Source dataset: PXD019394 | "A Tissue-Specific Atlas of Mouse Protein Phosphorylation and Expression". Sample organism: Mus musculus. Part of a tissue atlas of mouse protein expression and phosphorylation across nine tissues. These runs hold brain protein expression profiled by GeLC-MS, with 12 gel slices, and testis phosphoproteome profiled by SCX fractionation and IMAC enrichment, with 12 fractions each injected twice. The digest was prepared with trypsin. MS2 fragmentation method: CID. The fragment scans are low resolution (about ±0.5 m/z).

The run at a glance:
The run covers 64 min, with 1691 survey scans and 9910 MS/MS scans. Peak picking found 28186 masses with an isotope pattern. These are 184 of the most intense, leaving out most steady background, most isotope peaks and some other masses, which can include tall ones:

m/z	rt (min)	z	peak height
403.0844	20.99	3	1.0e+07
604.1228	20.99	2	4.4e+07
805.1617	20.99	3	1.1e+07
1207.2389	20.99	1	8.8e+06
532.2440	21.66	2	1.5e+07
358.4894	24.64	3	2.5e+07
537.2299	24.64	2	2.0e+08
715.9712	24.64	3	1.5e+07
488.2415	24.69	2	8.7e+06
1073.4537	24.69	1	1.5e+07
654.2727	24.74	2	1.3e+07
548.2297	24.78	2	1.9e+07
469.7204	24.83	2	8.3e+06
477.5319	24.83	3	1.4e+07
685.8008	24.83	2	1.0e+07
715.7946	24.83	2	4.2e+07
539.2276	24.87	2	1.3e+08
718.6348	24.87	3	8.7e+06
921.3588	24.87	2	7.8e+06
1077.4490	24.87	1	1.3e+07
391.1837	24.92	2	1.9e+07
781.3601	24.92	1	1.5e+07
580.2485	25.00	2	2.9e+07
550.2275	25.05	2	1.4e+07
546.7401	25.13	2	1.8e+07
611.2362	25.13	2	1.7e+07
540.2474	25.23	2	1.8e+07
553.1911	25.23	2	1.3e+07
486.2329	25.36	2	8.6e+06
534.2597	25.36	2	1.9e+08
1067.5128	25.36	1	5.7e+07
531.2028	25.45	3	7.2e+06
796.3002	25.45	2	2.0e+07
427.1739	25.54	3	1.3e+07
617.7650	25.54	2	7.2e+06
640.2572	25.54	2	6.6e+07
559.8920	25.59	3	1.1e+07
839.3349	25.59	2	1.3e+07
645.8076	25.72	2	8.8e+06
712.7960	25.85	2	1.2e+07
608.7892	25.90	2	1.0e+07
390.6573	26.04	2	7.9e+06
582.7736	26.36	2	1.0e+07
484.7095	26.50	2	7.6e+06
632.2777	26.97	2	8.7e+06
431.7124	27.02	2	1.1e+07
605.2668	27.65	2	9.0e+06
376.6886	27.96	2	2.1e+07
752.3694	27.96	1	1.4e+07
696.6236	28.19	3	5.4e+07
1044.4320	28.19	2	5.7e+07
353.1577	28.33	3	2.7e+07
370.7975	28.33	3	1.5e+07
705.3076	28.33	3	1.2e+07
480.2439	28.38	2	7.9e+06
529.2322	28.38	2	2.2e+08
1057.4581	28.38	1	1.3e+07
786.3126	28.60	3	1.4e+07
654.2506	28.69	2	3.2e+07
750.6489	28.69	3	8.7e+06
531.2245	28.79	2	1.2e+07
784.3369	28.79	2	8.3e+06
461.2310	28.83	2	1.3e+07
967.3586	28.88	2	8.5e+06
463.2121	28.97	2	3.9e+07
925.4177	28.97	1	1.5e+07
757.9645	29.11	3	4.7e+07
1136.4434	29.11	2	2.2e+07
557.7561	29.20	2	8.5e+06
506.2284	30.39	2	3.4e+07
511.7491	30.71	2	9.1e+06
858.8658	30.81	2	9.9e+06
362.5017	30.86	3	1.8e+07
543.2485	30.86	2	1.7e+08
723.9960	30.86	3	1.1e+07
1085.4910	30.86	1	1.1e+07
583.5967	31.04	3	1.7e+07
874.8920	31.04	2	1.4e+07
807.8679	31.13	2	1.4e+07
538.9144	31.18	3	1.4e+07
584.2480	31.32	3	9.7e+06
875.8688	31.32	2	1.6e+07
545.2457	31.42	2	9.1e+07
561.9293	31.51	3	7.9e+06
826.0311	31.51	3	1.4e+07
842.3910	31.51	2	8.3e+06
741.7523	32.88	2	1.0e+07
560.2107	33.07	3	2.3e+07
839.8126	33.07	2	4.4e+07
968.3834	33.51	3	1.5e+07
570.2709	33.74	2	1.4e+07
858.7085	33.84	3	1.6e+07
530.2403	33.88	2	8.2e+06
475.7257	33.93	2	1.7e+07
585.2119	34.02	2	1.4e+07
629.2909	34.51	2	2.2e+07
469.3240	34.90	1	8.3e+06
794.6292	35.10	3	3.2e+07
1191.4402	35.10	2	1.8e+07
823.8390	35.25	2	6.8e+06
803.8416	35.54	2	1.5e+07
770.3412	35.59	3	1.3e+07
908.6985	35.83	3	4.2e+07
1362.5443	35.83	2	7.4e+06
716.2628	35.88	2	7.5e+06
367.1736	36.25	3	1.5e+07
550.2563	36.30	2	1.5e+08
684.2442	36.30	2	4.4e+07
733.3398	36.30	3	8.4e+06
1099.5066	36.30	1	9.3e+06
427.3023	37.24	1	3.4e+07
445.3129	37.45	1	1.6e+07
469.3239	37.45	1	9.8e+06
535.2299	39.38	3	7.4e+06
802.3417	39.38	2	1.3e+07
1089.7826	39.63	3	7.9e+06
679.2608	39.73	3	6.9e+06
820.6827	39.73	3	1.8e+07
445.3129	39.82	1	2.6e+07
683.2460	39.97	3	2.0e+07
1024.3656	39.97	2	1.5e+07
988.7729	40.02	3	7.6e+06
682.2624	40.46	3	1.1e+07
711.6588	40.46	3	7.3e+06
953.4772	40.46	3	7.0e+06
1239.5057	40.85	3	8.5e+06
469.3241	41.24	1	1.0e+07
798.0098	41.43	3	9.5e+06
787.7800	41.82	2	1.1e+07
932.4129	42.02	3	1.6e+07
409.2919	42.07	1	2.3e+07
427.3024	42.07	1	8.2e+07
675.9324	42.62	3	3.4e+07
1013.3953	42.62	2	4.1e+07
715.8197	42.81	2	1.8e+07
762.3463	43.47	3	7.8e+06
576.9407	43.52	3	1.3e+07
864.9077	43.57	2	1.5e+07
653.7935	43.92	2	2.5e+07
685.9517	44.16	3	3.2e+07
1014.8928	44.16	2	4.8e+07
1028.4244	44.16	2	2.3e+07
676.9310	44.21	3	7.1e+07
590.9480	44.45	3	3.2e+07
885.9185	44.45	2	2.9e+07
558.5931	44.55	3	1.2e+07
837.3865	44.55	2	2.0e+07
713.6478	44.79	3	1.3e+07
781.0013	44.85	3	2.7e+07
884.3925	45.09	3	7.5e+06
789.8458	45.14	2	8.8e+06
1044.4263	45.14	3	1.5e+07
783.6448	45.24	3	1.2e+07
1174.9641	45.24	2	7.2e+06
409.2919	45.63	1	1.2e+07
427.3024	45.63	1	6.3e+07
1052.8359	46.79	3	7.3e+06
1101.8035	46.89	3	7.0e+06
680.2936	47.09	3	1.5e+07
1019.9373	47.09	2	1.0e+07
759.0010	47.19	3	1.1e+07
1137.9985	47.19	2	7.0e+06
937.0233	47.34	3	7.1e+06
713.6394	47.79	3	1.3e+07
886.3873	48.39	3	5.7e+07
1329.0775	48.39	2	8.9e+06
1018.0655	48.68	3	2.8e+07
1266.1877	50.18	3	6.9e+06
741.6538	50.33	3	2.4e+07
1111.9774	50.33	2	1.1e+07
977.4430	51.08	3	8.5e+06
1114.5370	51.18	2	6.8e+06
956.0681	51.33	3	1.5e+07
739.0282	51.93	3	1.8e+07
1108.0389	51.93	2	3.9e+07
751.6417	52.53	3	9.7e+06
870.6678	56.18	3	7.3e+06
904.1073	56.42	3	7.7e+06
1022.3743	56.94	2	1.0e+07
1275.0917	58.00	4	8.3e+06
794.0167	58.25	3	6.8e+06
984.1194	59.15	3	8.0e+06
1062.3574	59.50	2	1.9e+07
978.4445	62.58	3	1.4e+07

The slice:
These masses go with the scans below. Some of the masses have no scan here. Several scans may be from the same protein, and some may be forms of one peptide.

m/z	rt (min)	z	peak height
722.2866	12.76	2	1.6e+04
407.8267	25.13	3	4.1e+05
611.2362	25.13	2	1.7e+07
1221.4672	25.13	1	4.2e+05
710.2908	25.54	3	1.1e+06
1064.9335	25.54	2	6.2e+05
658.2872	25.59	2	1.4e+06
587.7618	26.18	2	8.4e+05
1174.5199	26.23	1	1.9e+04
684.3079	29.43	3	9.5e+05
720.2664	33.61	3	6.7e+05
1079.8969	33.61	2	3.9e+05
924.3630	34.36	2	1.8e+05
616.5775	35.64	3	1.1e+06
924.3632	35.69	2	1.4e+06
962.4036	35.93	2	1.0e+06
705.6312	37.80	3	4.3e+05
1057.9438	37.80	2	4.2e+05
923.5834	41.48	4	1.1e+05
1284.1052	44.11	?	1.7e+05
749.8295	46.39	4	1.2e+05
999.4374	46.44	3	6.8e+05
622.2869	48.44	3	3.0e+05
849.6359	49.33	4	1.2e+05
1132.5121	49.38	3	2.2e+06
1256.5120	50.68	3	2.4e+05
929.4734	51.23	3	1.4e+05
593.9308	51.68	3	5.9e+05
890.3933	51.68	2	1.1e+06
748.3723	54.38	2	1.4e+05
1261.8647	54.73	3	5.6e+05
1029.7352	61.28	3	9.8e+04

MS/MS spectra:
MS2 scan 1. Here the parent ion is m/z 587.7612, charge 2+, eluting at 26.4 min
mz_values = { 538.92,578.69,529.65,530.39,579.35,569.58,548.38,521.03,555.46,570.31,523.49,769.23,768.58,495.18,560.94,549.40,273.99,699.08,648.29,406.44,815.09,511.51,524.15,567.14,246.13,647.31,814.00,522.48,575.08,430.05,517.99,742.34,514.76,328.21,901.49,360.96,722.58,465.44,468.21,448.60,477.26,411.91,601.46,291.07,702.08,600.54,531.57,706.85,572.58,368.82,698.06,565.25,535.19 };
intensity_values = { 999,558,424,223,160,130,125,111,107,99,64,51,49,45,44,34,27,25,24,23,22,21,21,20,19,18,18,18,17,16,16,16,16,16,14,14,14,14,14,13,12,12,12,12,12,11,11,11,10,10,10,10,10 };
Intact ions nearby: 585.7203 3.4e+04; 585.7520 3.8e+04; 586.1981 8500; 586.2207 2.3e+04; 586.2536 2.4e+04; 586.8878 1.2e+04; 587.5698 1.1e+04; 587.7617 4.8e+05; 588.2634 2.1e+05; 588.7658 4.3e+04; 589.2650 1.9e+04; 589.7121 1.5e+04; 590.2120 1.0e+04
Peptide call: (ac)-SGSSS(ph)VAAMKK, good, 90% / (ac)-SGSS(ph)SVAAMKK, speculative, 10%
These differ only in where the modification sits.
From: Guanine nucleotide-binding protein G(I)/G(S)/G(O) subunit gamma-5 (Gng5, Q80SZ7)
Fragment ions, assuming the first: 273.99: b3 | 406.44: y3 | 523.49: y10^2 | 530.39: y5-H2O | 531.57: y5-H2O isotope | 538.92: precursor-H3PO4^2 | 548.38: y5 | 549.40: y5 isotope | 578.69: precursor-H2O^2 | 769.23: b8

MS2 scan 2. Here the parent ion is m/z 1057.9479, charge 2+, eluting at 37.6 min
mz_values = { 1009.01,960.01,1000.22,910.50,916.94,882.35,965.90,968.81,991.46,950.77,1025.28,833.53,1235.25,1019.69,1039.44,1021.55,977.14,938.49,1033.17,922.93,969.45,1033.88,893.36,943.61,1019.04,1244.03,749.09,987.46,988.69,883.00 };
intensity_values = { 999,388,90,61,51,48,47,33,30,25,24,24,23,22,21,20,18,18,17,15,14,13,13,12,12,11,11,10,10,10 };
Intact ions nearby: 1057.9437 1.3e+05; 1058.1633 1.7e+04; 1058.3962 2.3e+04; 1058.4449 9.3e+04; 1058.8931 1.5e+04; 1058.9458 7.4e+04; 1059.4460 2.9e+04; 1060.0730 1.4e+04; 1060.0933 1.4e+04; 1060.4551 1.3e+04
Peptide call: ALS(ph)AES(ph)EVEEPARGPGEAR, tentative, 60%
From: Zinc finger protein 513 (Znf513, Q6PD29), if the peptide is right
Fragment ions: 882.35: y16^2 | 910.50: y9 | 916.94: y17-H3PO4^2 | 965.90: y17^2 | 1009.01: precursor-H3PO4^2 | 1021.55: y10-H2O | 1039.44: y10

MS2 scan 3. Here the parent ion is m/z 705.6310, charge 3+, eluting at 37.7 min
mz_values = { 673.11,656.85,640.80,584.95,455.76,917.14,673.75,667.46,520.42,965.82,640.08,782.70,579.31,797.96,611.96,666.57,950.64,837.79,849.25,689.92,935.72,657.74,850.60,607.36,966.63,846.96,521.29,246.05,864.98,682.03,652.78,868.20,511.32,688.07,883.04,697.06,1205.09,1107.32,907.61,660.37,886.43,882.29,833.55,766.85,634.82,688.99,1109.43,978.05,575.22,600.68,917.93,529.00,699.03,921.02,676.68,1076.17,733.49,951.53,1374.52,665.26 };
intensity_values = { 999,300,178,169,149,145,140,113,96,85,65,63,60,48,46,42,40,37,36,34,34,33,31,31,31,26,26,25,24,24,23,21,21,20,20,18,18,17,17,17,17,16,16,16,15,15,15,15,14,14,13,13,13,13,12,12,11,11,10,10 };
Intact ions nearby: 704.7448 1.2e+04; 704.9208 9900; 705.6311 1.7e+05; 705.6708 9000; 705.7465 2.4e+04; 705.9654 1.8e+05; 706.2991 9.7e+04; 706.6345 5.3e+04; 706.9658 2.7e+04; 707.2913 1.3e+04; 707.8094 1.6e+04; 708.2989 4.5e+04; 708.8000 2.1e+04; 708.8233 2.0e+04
Peptide call: ALS(ph)AES(ph)EVEEPARGPGEAR, firm, 99%
From: Zinc finger protein 513 (Znf513, Q6PD29)
Fragment ions: 246.05: y2 | 455.76: y9^2 | 520.42: y10^2 | 584.95: y11^2 | 673.11: precursor-H3PO4^3 | 682.03: y18^3 | 689.92: y13-H2O^2 | 782.70: y14^2 | 797.96: y15-H3PO4^2 | 837.79: y15-H2O^2 | 846.96: y15^2 | 849.25: b8-H3PO4 | 917.14: y17-H3PO4^2 | 935.72: b17^2 | 965.82: y17^2

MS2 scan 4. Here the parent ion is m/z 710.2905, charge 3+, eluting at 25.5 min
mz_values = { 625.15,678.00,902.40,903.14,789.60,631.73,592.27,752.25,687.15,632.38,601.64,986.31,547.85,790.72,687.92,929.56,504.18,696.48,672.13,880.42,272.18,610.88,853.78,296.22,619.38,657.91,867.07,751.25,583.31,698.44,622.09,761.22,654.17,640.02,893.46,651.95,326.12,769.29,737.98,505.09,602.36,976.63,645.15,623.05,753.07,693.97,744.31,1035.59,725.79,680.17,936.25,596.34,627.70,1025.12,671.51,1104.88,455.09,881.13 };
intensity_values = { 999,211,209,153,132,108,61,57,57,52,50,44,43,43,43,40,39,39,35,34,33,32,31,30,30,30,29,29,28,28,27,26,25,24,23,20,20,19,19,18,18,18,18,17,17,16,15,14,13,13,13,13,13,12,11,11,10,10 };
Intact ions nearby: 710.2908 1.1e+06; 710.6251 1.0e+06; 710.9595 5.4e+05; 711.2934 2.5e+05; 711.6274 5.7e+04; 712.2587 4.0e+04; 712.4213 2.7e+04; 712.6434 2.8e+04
Peptide call: ASS(ph)PEGEEPASPQQSKS(ph)PR, fair, 65% / ASS(ph)PEGEEPASPQQS(ph)KSPR, speculative, 15% / AS(ph)SPEGEEPASPQQSKS(ph)PR, speculative, 10%
These differ only in where the modification sits.
From: Partitioning defective 3 homolog B (Pard3b, Q9CSB4)
Fragment ions, assuming the first: 272.18: y2 | 547.85: y9^2 | 625.15: b13-H3PO4^2 or y17-H3PO4^3 | 631.73: y11^2 | 678.00: precursor-H3PO4^3 | 696.48: y12^2 | 789.60: y14^2 | 880.42: b17-H3PO4^2 | 902.40: y16^2

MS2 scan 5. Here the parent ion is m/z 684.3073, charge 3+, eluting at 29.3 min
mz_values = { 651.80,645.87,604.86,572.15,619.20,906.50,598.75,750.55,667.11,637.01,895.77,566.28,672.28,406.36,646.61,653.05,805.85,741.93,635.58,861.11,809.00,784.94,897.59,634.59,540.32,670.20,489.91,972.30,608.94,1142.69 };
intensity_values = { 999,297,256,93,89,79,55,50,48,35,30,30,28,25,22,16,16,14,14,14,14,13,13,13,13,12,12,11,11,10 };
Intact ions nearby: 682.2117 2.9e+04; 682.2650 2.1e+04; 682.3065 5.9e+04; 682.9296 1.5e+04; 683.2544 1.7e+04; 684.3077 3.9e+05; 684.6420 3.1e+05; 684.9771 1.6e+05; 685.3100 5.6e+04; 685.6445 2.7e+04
Peptide call: (pyro)-QQPSQS(ph)PRTS(ph)PNRLSPK, fair, 65% / (pyro)-QQPSQS(ph)PRTSPNRLS(ph)PK, speculative, 15% / (pyro)-QQPS(ph)QSPRTS(ph)PNRLSPK, speculative, 5%
These differ only in where the modification sits.
From: Zinc phosphodiesterase ELAC protein 2 (Elac2, Q80Y81)
Fragment ions, assuming the first: 572.15: b10-H3PO4^2 or y15-H3PO4^3 | 604.86: y15^3 | 651.80: precursor-H3PO4^3 | 667.11: y11^2 | 750.55: y12^2 | 906.50: y15^2

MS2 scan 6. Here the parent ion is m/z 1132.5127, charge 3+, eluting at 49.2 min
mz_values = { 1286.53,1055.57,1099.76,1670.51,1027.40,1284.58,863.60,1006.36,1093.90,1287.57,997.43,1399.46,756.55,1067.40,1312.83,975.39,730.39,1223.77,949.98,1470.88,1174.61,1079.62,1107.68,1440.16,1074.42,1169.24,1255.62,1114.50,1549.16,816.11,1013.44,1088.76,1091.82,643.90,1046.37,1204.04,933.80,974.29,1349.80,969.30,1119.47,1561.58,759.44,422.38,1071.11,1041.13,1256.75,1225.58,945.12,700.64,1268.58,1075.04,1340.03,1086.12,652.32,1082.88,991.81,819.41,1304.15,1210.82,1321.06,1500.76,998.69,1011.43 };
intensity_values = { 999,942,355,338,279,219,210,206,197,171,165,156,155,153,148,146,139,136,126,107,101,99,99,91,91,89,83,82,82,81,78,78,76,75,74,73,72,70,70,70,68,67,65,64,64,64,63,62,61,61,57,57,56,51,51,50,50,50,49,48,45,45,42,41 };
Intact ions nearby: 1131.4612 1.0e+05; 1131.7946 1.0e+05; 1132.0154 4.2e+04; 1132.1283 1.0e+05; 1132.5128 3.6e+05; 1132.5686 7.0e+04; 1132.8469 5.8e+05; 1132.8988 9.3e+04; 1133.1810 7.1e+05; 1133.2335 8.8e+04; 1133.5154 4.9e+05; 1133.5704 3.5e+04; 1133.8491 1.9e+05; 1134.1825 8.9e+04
Peptide call: GYES(ph)PTLSKDYEGYPASAIPDVQEEDTVVR, good, 85%
From: Beta-gamma crystallin domain containing 3 (Crybg3, A0A338P6N4)
Fragment ions: 643.90: y11^2 | 863.60: y16^2 | 945.12: y17^2 | 949.98: b18-H3PO4^2 | 975.39: y8 | 1006.36: b19-H3PO4^2 | 1046.37: b19-H2O^2 | 1055.57: b19^2 | 1074.42: y9 | 1099.76: precursor-H3PO4^3 | 1119.47: y20^2 | 1268.58: y11-H2O | 1284.58: y23^2 | 1286.53: y11 | 1287.57: y11 isotope | 1340.03: b24^2 | 1440.16: y26^2 | 1561.58: b28^2 | 1670.51: b14

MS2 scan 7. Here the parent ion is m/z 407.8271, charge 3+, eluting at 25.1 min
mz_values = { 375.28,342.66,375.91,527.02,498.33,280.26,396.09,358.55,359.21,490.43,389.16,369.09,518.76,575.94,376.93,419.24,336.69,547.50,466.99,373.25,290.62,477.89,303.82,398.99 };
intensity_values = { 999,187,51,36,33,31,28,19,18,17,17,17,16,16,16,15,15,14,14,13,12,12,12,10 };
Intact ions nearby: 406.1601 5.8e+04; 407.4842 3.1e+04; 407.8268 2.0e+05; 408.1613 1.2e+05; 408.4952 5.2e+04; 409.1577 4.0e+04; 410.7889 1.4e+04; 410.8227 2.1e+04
Peptide call: AGS(ph)RLS(ph)AEDR, firm, 99%
From: Syntaxin-12 (Stx12, Q9ER00)
Fragment ions: 280.26: y5-H3PO4^2 | 375.28: precursor-H3PO4^3 | 498.33: y8-H3PO4^2 | 527.02: y9-H3PO4^2

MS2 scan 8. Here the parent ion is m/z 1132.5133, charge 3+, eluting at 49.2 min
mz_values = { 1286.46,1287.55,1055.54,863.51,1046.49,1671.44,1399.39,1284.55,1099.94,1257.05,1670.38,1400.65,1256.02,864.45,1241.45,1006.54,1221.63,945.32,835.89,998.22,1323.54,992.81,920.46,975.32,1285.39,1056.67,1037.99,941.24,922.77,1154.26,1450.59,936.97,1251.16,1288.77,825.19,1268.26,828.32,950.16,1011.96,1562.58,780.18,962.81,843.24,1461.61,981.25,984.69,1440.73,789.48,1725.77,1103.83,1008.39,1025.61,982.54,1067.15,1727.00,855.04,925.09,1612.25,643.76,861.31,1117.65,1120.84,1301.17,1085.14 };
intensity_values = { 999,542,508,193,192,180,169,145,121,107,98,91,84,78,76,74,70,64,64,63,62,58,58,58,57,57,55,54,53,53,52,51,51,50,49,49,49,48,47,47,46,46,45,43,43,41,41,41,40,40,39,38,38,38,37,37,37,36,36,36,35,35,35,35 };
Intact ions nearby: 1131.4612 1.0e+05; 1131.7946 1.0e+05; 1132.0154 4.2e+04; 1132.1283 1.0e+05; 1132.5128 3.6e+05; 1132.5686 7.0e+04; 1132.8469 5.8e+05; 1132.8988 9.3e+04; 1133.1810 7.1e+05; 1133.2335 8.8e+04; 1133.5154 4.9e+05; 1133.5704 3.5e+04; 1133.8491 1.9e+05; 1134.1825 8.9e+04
Same precursor as scan 6 and at about the same time. Recurring here: scan 6's b14, b19^2, y8, y11, y16^2 and y23^2.
Peptide call: GYES(ph)PTLSKDYEGYPASAIPDVQEEDTVVR, fair, 80% / GY(ph)ESPTLSKDYEGYPASAIPDVQEEDTVVR, speculative, 5%
These differ only in where the modification sits.
From: Beta-gamma crystallin domain containing 3 (Crybg3, A0A338P6N4)
Fragment ions, assuming the first: 828.32: b7 | 863.51: y16^2 | 945.32: b9-H3PO4 | 975.32: y8 | 1006.54: b19-H3PO4^2 | 1037.99: y19^2 | 1046.49: b19-H2O^2 | 1055.54: b19^2 | 1099.94: precursor-H3PO4^3 | 1103.83: b20^2 | 1284.55: y23^2 | 1286.46: y11 | 1287.55: y11 isotope | 1399.39: y12 | 1450.59: b12 | 1461.61: b26^2 | 1670.38: b14 | 1725.77: y16

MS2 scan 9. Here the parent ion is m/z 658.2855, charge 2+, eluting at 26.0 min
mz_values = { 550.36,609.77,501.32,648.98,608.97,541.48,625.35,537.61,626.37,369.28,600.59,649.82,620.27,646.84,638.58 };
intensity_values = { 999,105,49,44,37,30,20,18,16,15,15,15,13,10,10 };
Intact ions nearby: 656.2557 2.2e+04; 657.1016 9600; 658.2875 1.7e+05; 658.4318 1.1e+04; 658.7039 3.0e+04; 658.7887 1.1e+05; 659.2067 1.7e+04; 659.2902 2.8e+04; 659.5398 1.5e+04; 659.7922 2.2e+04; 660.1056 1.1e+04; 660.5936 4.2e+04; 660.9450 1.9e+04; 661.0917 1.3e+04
Peptide call: SEPPGSGS(ph)PAPPR, fair, 70% / SEPPGS(ph)GSPAPPR, speculative, 15%
These differ only in where the modification sits.
From: G patch domain-containing protein 8 (Gpatch8, A2A6A1)
Fragment ions, assuming the first: 501.32: y11-H3PO4^2 | 541.48: y11-H2O^2 | 550.36: y11^2 | 609.77: precursor-H3PO4^2

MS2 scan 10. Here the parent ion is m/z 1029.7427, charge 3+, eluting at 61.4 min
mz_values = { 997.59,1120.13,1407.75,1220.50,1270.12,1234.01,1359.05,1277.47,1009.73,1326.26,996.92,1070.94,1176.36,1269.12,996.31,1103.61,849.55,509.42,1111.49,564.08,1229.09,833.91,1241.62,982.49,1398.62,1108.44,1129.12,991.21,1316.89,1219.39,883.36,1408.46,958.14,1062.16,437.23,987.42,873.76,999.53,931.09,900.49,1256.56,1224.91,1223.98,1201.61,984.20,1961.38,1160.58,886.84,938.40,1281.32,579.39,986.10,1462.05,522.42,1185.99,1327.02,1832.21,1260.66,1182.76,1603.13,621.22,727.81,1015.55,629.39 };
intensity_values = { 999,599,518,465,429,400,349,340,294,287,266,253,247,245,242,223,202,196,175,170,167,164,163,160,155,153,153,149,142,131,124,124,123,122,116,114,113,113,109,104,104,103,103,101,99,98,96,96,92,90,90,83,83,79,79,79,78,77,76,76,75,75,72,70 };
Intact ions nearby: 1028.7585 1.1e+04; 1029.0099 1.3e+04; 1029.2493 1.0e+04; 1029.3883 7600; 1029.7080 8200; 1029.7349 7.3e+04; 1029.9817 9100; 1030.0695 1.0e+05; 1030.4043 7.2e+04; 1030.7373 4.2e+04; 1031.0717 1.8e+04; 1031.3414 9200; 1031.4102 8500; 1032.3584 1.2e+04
Peptide call: SWYIADIFT(ph)DES(ph)EDEKDDC(cam)VAGSFK, fair, 80% / SWYIADIFTDES(ph)EDEKDDC(cam)VAGS(ph)FK, speculative, 5%
These differ only in where the modification sits.
From: Ankyrin repeat domain-containing protein 11 (Ankrd11, E9Q4F7)
Fragment ions, assuming the first: 437.23: b3 | 509.42: y5 | 522.42: a4 | 564.08: y10^2 | 621.22: b5 | 833.91: y14^2 | 849.55: b7 | 883.36: y8 | 1070.94: y18-H3PO4^2 | 1120.13: y18^2 | 1160.58: b18^2 | 1176.36: y19^2 | 1220.50: y21-H3PO4^2 | 1234.01: y20^2 | 1260.66: y21-H2O^2 | 1277.47: y22-H3PO4^2 | 1281.32: b20-H2O^2 | 1326.26: y22^2 | 1359.05: y23-H3PO4^2 | 1398.62: y23-H2O^2 | 1407.75: y23^2

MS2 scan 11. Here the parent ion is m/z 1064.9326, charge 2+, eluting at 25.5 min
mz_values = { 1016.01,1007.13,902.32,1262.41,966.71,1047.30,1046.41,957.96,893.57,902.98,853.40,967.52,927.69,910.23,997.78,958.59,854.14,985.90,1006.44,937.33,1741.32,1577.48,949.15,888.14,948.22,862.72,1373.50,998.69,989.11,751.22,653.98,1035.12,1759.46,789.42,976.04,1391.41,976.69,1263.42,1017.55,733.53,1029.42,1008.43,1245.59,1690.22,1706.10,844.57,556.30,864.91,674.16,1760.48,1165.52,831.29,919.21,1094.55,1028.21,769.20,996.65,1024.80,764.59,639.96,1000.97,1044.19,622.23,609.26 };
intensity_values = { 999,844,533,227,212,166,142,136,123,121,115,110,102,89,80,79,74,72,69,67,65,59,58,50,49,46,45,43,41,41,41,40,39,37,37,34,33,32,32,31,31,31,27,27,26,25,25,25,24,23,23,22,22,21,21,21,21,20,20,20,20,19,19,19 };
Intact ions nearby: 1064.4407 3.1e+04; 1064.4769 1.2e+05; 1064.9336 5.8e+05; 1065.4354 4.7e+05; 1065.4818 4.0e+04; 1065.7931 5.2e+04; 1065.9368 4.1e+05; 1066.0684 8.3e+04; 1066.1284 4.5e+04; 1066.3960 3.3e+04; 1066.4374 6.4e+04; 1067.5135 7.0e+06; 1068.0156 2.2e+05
Peptide call: ASS(ph)PEGEEPASPQQSKS(ph)PR, fair, 75% / ASS(ph)PEGEEPASPQQS(ph)KSPR, speculative, 15% / ASS(ph)PEGEEPAS(ph)PQQSKSPR, speculative, 5%
These differ only in where the modification sits.
From: Partitioning defective 3 homolog B (Pard3b, Q9CSB4)
Fragment ions, assuming the first: 556.30: y5-H3PO4 | 639.96: b7-H3PO4 | 653.98: y5 | 769.20: b8-H3PO4 | 789.42: y14^2 | 853.40: y16-H3PO4^2 | 902.32: y16^2 | 910.23: y7 | 937.33: b10-H3PO4 | 985.90: y17^2 | 1007.13: y8 | 1016.01: precursor-H3PO4^2 | 1029.42: y18^2 | 1035.12: b10 | 1165.52: y10 | 1262.41: y11 | 1263.42: y11 isotope | 1373.50: y12-H2O | 1391.41: y12 | 1577.48: y14 | 1759.46: b17-H3PO4 | 1760.48: b17-H3PO4 isotope

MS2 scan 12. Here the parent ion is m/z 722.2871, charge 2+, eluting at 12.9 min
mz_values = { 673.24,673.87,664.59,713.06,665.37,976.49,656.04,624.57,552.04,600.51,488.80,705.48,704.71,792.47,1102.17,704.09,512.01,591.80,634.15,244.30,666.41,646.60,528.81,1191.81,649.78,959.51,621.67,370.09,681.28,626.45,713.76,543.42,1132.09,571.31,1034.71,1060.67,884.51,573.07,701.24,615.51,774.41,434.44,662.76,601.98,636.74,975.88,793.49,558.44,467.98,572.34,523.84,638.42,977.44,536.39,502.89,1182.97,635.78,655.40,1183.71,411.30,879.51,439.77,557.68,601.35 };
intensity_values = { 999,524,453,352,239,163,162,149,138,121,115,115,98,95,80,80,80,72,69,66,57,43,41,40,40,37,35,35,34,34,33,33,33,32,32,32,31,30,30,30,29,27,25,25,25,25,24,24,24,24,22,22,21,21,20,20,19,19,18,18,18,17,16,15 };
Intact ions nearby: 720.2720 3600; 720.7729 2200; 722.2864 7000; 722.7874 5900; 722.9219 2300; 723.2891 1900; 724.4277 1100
Peptide call: NEGS(ph)PSPRQS(ph)PK, fair, 75% / NEGS(ph)PS(ph)PRQSPK, speculative, 20%
These differ only in where the modification sits.
From: Zinc finger CCCH domain-containing protein 13 (Zc3h13, E9Q784)
Fragment ions, assuming the first: 370.09: b4-H3PO4 | 411.30: y3 | 488.80: y8^2 | 552.04: b10-H3PO4^2 or y10-H3PO4^2 | 600.51: b11-H3PO4^2 | 634.15: b6-H2O | 673.24: precursor-H3PO4^2 | 713.06: precursor-H2O^2 | 774.41: y6-H2O | 792.47: y6 | 793.49: y6 isotope | 959.51: y8-NH3 | 976.49: y8 | 977.44: y8 isotope

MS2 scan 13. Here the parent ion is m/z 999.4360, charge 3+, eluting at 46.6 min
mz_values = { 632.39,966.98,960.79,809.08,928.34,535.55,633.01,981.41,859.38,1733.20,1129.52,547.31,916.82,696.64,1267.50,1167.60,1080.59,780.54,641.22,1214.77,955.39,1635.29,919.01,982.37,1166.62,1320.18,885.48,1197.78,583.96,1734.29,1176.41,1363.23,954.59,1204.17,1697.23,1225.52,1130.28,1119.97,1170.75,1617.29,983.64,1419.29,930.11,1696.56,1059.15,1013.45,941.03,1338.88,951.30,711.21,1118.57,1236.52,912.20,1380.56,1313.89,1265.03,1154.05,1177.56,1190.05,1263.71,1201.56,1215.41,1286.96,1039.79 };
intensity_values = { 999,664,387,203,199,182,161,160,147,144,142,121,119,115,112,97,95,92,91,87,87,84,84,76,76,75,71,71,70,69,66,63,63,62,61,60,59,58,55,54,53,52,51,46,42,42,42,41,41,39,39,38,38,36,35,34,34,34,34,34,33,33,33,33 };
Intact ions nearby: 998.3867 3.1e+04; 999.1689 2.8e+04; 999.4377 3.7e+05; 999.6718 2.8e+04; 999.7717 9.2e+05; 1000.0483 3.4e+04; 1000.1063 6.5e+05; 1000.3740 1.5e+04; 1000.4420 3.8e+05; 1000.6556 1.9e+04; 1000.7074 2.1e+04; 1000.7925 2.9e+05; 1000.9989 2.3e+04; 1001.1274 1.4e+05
Peptide call: EDLS(ph)DVT(ph)DEDTGPAQPPPPSKLPGAFR, firm, 99%
From: Rab-like protein 6 (Rabl6, Q5U3K5)
Fragment ions: 535.55: y10^2 | 547.31: y5 | 583.96: y11^2 | 632.39: y12^2 | 641.22: b6-H3PO4 | 696.64: y13^2 | 780.54: y15^2 | 809.08: y16^2 | 859.38: y17^2 | 916.82: y18^2 | 954.59: y9-H2O | 955.39: b17-H2O^2 or y9-NH3 | 966.98: precursor-H3PO4^3 | 981.41: y19^2 | 1080.59: y21-H3PO4^2 | 1119.97: b21-H3PO4^2 | 1129.52: y21^2 | 1166.62: y11 | 1176.41: b22-H3PO4^2 | 1236.52: y23^2 | 1263.71: y12 | 1265.03: b23-H2O^2 | 1320.18: y24^2 | 1380.56: b11 | 1419.29: b12-H2O

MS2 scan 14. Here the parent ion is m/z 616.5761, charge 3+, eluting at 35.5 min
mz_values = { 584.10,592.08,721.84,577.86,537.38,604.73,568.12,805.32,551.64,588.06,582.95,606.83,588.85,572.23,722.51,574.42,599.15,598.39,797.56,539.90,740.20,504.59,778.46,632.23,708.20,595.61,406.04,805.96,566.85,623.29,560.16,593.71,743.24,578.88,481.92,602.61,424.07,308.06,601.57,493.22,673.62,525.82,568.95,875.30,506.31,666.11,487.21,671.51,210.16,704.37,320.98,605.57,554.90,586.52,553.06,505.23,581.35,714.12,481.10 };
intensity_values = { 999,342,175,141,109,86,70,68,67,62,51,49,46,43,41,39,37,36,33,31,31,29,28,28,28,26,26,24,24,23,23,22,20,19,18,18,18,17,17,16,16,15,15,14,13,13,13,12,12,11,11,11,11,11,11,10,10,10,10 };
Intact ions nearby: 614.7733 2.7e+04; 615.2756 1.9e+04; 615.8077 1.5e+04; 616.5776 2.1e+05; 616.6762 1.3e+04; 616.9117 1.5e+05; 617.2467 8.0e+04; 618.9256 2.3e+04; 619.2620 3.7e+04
Peptide call: S(ph)AS(ph)PYPTHC(cam)LSSPQR, firm, 99%
From: Zinc finger CCCH domain-containing protein 13 (Zc3h13, E9Q784)
Fragment ions: 406.04: b3 | 537.38: y13^3 | 568.12: b5-H3PO4 | 568.95: b5-H3PO4 isotope | 574.42: y5 | 584.10: precursor-H3PO4^3 | 592.08: y10^2 | 632.23: b11-H3PO4^2 | 721.84: y12^2 | 805.32: y13^2

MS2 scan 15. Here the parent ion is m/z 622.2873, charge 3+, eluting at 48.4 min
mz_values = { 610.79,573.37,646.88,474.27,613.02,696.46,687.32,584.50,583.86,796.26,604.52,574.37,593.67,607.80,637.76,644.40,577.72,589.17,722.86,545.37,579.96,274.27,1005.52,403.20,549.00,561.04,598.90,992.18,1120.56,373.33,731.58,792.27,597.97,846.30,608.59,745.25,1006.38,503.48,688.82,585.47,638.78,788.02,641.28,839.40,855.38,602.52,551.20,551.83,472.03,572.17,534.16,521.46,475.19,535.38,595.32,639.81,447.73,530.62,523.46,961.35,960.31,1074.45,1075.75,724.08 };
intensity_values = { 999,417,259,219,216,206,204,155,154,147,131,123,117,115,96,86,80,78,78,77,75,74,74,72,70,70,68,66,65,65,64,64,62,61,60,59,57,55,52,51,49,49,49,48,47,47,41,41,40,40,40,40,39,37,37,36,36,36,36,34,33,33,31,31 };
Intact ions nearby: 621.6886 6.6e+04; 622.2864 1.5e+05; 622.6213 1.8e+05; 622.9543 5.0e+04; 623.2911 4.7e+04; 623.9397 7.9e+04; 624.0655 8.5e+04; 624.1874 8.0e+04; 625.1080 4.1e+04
Peptide call: KS(ph)SS(ph)LESLQTAVAEVR, speculative, 25% / KSS(ph)S(ph)LESLQTAVAEVR, speculative, 20% / KS(ph)S(ph)SLESLQTAVAEVR, speculative, 15% / KSSS(ph)LES(ph)LQTAVAEVR, speculative, 10%
These differ only in where the modification sits.
From: Partitioning defective 3 homolog B (Pard3b, Q9CSB4), if the peptide is right
Fragment ions, assuming the first: 274.27: y2 | 403.20: y3 | 447.73: b8-H3PO4^2 | 474.27: y4 | 475.19: y4 isotope | 573.37: y5 | 574.37: y5 isotope | 597.97: b11-H3PO4^2 | 610.79: b10^2 | 637.76: b11-H2O^2 | 644.40: y6 | 646.88: b11^2 | 687.32: b12-H2O^2 | 696.46: b12^2 | 792.27: b6 | 796.26: b14^2 | 1120.56: b9

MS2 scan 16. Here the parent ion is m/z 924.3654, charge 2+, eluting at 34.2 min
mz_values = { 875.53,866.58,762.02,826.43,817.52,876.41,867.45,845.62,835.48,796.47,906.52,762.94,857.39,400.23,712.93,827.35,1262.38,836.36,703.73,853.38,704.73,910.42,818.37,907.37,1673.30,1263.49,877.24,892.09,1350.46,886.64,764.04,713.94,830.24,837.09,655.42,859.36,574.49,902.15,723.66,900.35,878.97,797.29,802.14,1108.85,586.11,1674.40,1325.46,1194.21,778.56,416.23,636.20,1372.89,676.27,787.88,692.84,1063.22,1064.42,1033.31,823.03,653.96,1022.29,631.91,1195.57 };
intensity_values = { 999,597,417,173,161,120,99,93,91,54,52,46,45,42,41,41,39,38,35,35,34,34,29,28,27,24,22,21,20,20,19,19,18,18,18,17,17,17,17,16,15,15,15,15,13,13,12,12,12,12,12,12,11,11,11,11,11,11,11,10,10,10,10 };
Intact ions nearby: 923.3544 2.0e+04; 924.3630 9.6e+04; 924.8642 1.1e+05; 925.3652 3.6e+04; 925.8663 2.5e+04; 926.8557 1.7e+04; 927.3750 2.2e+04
Peptide call: SAS(ph)PYPTHC(cam)LSS(ph)PQR, fair, 65% / SAS(ph)PYPTHC(cam)LS(ph)SPQR, speculative, 30%
These differ only in where the modification sits.
From: Zinc finger CCCH domain-containing protein 13 (Zc3h13, E9Q784)
Fragment ions, assuming the first: 400.23: y3 | 712.93: y12-H3PO4^2 | 762.02: y12^2 | 796.47: y13-H3PO4^2 | 845.62: y13^2 | 875.53: precursor-H3PO4^2 | 910.42: y7-NH3 | 1262.38: y10 | 1350.46: b12-H3PO4 | 1673.30: b14 | 1674.40: b14 isotope

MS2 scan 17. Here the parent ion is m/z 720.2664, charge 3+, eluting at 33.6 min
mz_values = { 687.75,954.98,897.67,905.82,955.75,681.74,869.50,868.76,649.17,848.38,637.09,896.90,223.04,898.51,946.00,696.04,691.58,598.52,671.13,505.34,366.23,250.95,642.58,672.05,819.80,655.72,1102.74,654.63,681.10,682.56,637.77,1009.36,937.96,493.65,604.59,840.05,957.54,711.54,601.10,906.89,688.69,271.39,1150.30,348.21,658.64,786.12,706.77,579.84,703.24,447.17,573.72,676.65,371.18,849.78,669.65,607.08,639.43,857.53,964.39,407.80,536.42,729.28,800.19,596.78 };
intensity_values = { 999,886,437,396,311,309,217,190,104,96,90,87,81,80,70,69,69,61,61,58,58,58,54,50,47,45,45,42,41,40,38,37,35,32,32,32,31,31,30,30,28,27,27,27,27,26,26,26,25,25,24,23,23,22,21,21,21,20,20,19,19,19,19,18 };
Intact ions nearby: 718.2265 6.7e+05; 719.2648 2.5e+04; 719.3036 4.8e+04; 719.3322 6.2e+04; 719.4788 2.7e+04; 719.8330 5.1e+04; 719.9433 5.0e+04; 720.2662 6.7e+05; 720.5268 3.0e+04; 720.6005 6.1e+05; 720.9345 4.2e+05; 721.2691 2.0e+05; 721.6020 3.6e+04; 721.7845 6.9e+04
Peptide call: SYDGPEEADADGLSDKS(ph)S(ph)R, tentative, 40% / SYDGPEEADADGLS(ph)DKSS(ph)R, speculative, 30% / SYDGPEEADADGLS(ph)DKS(ph)SR, speculative, 25%
These differ only in where the modification sits.
From: Partitioning defective 3 homolog B (Pard3b, Q9CSB4)
Fragment ions, assuming the first: 223.04: a2 | 250.95: b2 | 366.23: b3 | 371.18: y6-H3PO4^2 | 637.09: y4 | 649.17: b6 | 655.72: y11^2 | 687.75: precursor-H3PO4^3 | 706.77: y13-H3PO4^2 | 819.80: y15-H3PO4^2 | 848.38: y16-H3PO4^2 | 868.76: y15^2 | 897.67: y16^2 | 905.82: y17-H3PO4^2 | 954.98: y17^2 | 964.39: b9 | 1009.36: y8 | 1150.30: b11

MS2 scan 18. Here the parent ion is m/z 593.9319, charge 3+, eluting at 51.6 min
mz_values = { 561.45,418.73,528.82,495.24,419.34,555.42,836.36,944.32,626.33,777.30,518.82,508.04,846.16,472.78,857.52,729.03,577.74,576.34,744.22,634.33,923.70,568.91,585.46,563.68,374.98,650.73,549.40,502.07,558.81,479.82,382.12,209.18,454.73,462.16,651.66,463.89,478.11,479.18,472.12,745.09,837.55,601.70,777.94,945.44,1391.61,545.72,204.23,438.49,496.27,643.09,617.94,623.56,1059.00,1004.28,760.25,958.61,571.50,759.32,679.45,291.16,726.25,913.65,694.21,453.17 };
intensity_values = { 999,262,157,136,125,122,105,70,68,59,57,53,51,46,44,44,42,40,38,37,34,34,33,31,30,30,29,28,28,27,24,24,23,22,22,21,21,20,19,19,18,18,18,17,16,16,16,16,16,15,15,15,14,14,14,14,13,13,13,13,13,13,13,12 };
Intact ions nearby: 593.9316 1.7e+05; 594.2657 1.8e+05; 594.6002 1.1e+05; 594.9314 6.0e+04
Peptide call: KPSS(ph)PSLS(ph)PLMGFGSK, speculative, 35% / KPSS(ph)PS(ph)LSPLMGFGSK, speculative, 25% / KPS(ph)SPSLS(ph)PLMGFGSK, speculative, 20% / KPS(ph)SPS(ph)LSPLMGFGSK, speculative, 15%
These differ only in where the modification sits.
From: Partitioning defective 3 homolog B (Pard3b, Q9CSB4)
Fragment ions, assuming the first: 209.18: b2-NH3 | 382.12: b4-H3PO4 | 418.73: y8^2 | 462.16: b4-H2O | 478.11: y5-NH3 | 495.24: y5 | 496.27: y5 isotope | 502.07: y9^2 | 528.82: b10-H3PO4^2 | 558.81: y10^2 | 561.45: precursor-H3PO4^3 | 568.91: b10-H2O^2 | 577.74: b10^2 | 626.33: y6 | 634.33: b11-H2O^2 | 650.73: y12^2 | 729.03: y14-H3PO4^2 | 836.36: y8 | 837.55: y8 isotope | 944.32: b8 | 945.44: b8 isotope | 1391.61: b13-H3PO4

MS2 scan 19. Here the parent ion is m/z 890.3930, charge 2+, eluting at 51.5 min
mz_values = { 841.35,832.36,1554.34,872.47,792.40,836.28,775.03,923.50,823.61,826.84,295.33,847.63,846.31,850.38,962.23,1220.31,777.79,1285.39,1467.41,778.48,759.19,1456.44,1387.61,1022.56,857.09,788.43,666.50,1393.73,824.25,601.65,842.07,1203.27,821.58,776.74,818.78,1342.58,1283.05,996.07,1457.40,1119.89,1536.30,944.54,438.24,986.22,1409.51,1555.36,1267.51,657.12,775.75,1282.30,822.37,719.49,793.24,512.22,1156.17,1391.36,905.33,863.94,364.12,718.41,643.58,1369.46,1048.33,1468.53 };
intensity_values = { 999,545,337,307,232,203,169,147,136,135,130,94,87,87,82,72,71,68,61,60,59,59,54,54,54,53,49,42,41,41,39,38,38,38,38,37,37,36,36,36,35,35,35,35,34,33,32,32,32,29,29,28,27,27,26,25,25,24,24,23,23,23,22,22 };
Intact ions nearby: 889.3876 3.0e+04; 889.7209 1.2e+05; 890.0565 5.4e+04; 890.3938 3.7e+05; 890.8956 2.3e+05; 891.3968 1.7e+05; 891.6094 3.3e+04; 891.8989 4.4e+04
Peptide call: KPS(ph)S(ph)PSLSPLMGFGSK, tentative, 55% / KPSS(ph)PS(ph)LSPLMGFGSK, speculative, 30% / KPS(ph)SPS(ph)LSPLMGFGSK, speculative, 10%
These differ only in where the modification sits.
From: Partitioning defective 3 homolog B (Pard3b, Q9CSB4)
Fragment ions, assuming the first: 295.33: b3-H3PO4 | 438.24: y4 | 657.12: b5 | 759.19: b7-H3PO4 | 826.84: y15^2 | 836.28: y8 | 841.35: precursor-H3PO4^2 | 846.31: b8-H3PO4 | 857.09: b7 | 905.33: y9-H2O | 923.50: y9 | 1267.51: b11-H2O | 1285.39: b11 | 1342.58: b12 | 1369.46: y13-H2O | 1387.61: y13 | 1391.36: b13-H3PO4 | 1456.44: y14-H3PO4 | 1457.40: y14-H3PO4 isotope | 1554.34: y14 | 1555.36: y14 isotope

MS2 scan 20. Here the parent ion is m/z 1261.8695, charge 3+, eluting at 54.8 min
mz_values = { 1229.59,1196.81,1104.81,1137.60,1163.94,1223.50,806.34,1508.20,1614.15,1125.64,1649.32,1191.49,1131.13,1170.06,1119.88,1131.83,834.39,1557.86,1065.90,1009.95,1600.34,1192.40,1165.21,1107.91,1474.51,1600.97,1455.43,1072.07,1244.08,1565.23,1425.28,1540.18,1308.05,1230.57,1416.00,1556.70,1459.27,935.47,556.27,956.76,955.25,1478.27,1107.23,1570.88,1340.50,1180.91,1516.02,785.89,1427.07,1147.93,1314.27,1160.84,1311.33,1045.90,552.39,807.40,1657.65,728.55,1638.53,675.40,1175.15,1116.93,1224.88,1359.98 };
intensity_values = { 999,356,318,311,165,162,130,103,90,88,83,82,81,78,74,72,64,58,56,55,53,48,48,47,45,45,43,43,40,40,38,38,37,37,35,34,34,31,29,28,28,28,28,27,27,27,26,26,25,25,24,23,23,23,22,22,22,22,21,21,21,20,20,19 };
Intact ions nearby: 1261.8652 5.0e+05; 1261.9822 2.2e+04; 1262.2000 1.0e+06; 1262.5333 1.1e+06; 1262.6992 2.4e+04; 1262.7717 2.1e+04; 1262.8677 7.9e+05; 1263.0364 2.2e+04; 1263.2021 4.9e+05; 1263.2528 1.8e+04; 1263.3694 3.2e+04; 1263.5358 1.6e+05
Peptide call: IYPLALS(ph)PIYEDDSSQEDVLSS(ph)EVS(ph)PGHHGSSK, speculative, 25% / IYPLALS(ph)PIYEDDSSQEDVLS(ph)SEVS(ph)PGHHGSSK, speculative, 25% / IYPLALS(ph)PIYEDDSSQEDVLSSEVS(ph)PGHHGSS(ph)K, speculative, 5% / IYPLALS(ph)PIYEDDSSQEDVLSSEVS(ph)PGHHGS(ph)SK, speculative, 5%
These differ only in where the modification sits.
From: Beta-gamma crystallin domain containing 3 (Crybg3, A0A338P6N4), if the peptide is right
Fragment ions, assuming the first: 552.39: y11-H3PO4^2 | 806.34: y8 | 807.40: y8 isotope | 935.47: b8 | 1009.95: b18-H3PO4^2 | 1104.81: y30-H3PO4^3 | 1137.60: y30^3 | 1163.94: y31-H2O^3 | 1229.59: precursor-H3PO4^3 | 1455.43: y13 | 1508.20: y27-H3PO4^2 | 1570.88: b13 | 1600.34: y29-H3PO4^2 | 1649.32: y29^2 | 1657.65: b14

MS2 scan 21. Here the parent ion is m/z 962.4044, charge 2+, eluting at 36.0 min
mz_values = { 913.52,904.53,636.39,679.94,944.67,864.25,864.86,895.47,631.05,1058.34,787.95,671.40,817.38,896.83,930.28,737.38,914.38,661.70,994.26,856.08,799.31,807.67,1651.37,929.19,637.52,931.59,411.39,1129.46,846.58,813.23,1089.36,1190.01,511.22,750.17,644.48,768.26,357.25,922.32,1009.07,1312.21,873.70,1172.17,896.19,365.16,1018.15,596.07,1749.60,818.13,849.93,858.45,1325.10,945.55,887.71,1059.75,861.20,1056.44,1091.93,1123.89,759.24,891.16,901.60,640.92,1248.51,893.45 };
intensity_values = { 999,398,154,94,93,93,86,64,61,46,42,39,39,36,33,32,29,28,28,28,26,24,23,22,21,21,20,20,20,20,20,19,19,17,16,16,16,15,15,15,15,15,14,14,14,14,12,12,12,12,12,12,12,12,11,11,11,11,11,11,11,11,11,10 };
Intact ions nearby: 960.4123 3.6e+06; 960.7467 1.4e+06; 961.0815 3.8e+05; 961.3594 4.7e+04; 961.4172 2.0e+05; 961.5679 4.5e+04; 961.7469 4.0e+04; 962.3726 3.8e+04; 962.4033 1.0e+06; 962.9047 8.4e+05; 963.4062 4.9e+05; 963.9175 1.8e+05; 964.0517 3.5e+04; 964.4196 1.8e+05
Peptide call: (pyro)-QAS(ph)TDAGTAGALT(ph)PQHVR, good, 90% / (pyro)-QAST(ph)DAGTAGALT(ph)PQHVR, speculative, 5%
These differ only in where the modification sits.
From: Transcriptional coactivator YAP1 (Yap1, P46938)
Fragment ions, assuming the first: 411.39: y3 | 596.07: b7-H3PO4 | 631.05: y13-H3PO4^2 | 636.39: y5 | 637.52: y5 isotope | 679.94: y13^2 | 737.38: y14^2 | 768.26: b9-H3PO4 | 787.95: y15^2 | 799.31: y6-H2O | 817.38: y6 | 913.52: precursor-H3PO4^2 | 930.28: y7 | 994.26: b11 | 1058.34: y9 | 1129.46: y10

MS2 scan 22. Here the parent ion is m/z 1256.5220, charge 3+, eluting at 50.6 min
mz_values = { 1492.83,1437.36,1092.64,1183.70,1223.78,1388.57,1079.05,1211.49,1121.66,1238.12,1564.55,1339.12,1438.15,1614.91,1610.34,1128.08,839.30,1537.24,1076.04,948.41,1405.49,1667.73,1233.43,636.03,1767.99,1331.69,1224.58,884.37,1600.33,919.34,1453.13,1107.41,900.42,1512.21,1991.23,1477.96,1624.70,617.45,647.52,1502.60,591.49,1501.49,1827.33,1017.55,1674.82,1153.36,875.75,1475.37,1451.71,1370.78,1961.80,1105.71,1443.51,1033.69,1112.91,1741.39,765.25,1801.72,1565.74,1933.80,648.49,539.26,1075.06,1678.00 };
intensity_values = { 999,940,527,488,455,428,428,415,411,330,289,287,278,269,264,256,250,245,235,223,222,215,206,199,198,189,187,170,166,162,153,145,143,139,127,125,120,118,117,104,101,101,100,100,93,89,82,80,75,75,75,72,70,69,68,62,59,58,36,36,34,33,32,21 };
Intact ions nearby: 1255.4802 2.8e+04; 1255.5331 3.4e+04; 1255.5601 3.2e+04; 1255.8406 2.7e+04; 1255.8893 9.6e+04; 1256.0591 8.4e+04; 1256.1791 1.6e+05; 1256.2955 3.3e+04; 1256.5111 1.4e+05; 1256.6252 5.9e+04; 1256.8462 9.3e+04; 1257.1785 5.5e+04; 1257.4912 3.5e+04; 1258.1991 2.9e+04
Peptide call: unassigned

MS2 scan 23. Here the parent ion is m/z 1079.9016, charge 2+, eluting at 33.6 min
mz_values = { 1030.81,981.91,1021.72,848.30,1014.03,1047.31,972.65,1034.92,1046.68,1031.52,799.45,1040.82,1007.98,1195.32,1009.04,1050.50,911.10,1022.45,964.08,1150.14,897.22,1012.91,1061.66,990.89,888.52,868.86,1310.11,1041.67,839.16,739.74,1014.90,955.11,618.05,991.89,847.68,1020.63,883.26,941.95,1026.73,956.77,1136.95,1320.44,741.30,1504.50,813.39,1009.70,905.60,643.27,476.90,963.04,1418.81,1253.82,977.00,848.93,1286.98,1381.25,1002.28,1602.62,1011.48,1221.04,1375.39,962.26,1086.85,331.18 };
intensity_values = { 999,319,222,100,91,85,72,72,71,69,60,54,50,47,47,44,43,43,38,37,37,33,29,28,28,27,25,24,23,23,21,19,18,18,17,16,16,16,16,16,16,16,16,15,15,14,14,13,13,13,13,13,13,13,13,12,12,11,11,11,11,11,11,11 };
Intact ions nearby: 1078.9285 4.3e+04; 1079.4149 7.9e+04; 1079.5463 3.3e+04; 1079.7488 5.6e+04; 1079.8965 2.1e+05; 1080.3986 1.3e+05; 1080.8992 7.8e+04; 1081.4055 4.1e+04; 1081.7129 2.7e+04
Peptide call: SYDGPEEADADGLS(ph)DKSS(ph)R, tentative, 50% / SYDGPEEADADGLS(ph)DKS(ph)SR, tentative, 45% / SYDGPEEADADGLSDKS(ph)S(ph)R, speculative, 5%
These differ only in where the modification sits.
From: Partitioning defective 3 homolog B (Pard3b, Q9CSB4)
Fragment ions, assuming the first: 839.16: y6 | 848.30: y16-H3PO4^2 | 868.86: y15^2 | 897.22: y16^2 | 911.10: y8-H3PO4 | 964.08: b9 | 1030.81: precursor-H3PO4^2 | 1034.92: b10 | 1150.14: b11 | 1195.32: y10 | 1310.11: y11

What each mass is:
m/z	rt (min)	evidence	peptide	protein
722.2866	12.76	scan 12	NEGS(ph)PSPRQS(ph)PK (site uncertain)	Zc3h13
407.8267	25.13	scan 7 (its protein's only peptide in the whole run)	AGS(ph)RLS(ph)AEDR	Stx12 (rests on one peptide)
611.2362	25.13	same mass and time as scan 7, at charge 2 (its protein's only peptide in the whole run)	AGS(ph)RLS(ph)AEDR	Stx12 (rests on one peptide)
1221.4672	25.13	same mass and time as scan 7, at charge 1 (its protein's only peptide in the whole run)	AGS(ph)RLS(ph)AEDR	Stx12 (rests on one peptide)
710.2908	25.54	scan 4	ASS(ph)PEGEEPASPQQSKS(ph)PR (site uncertain)	Pard3b
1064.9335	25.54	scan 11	ASS(ph)PEGEEPASPQQSKS(ph)PR (site uncertain)	Pard3b
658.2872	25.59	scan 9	SEPPGSGS(ph)PAPPR (site uncertain)	Gpatch8
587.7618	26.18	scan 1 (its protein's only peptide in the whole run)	(ac)-SGSSS(ph)VAAMKK (site uncertain)	Gng5 (rests on one peptide)
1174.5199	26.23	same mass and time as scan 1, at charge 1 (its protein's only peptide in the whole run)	(ac)-SGSSS(ph)VAAMKK (site uncertain)	Gng5 (rests on one peptide)
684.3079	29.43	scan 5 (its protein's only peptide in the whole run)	(pyro)-QQPSQS(ph)PRTS(ph)PNRLSPK (site uncertain)	Elac2 (rests on one peptide)
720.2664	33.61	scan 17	SYDGPEEADADGLSDKS(ph)S(ph)R (site uncertain)	Pard3b
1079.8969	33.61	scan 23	SYDGPEEADADGLS(ph)DKSS(ph)R (site uncertain)	Pard3b
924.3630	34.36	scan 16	SAS(ph)PYPTHC(cam)LSS(ph)PQR (site uncertain)	Zc3h13
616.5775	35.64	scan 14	S(ph)AS(ph)PYPTHC(cam)LSSPQR	Zc3h13
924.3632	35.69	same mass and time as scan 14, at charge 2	S(ph)AS(ph)PYPTHC(cam)LSSPQR	Zc3h13
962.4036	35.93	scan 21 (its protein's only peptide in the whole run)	(pyro)-QAS(ph)TDAGTAGALT(ph)PQHVR (site uncertain)	Yap1 (rests on one peptide)
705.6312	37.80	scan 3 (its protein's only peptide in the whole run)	ALS(ph)AES(ph)EVEEPARGPGEAR	Znf513 (rests on one peptide)
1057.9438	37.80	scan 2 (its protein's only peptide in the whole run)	ALS(ph)AES(ph)EVEEPARGPGEAR (uncertain)	Znf513, if the peptide is right (rests on one peptide)
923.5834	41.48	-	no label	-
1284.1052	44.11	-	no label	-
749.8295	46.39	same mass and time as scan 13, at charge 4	EDLS(ph)DVT(ph)DEDTGPAQPPPPSKLPGAFR	Rabl6
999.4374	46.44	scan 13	EDLS(ph)DVT(ph)DEDTGPAQPPPPSKLPGAFR	Rabl6
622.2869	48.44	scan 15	KS(ph)SS(ph)LESLQTAVAEVR (only a guess)	Pard3b, if the peptide is right
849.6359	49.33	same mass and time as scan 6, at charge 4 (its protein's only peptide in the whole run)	GYES(ph)PTLSKDYEGYPASAIPDVQEEDTVVR	Crybg3 (rests on one peptide)
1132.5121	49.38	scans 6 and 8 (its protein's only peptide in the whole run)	GYES(ph)PTLSKDYEGYPASAIPDVQEEDTVVR	Crybg3 (rests on one peptide)
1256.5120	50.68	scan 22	no label	-
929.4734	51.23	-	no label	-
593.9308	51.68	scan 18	KPSS(ph)PSLS(ph)PLMGFGSK (site uncertain)	Pard3b
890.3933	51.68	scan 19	KPS(ph)S(ph)PSLSPLMGFGSK (site uncertain)	Pard3b
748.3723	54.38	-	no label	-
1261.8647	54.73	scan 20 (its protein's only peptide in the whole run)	IYPLALS(ph)PIYEDDSSQEDVLSS(ph)EVS(ph)PGHHGSSK (only a guess)	Crybg3, if the peptide is right (rests on one peptide)
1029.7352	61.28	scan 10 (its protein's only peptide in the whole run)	SWYIADIFT(ph)DES(ph)EDEKDDC(cam)VAGSFK (site uncertain)	Ankrd11 (rests on one peptide)

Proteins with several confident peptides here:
- Scans 4, 11, 17, 18, 19 and 23: 3 peptides of Partitioning defective 3 homolog B (Pard3b, Q9CSB4). These scans cover residues 336-354, 361-376 and 788-806 of its 1203 residues. Scan 15 may belong here too.
- Scans 12, 14 and 16: 2 peptides of Zinc finger CCCH domain-containing protein 13 (Zc3h13, E9Q784). These scans cover residues 369-383 and 904-915 of its 1729 residues.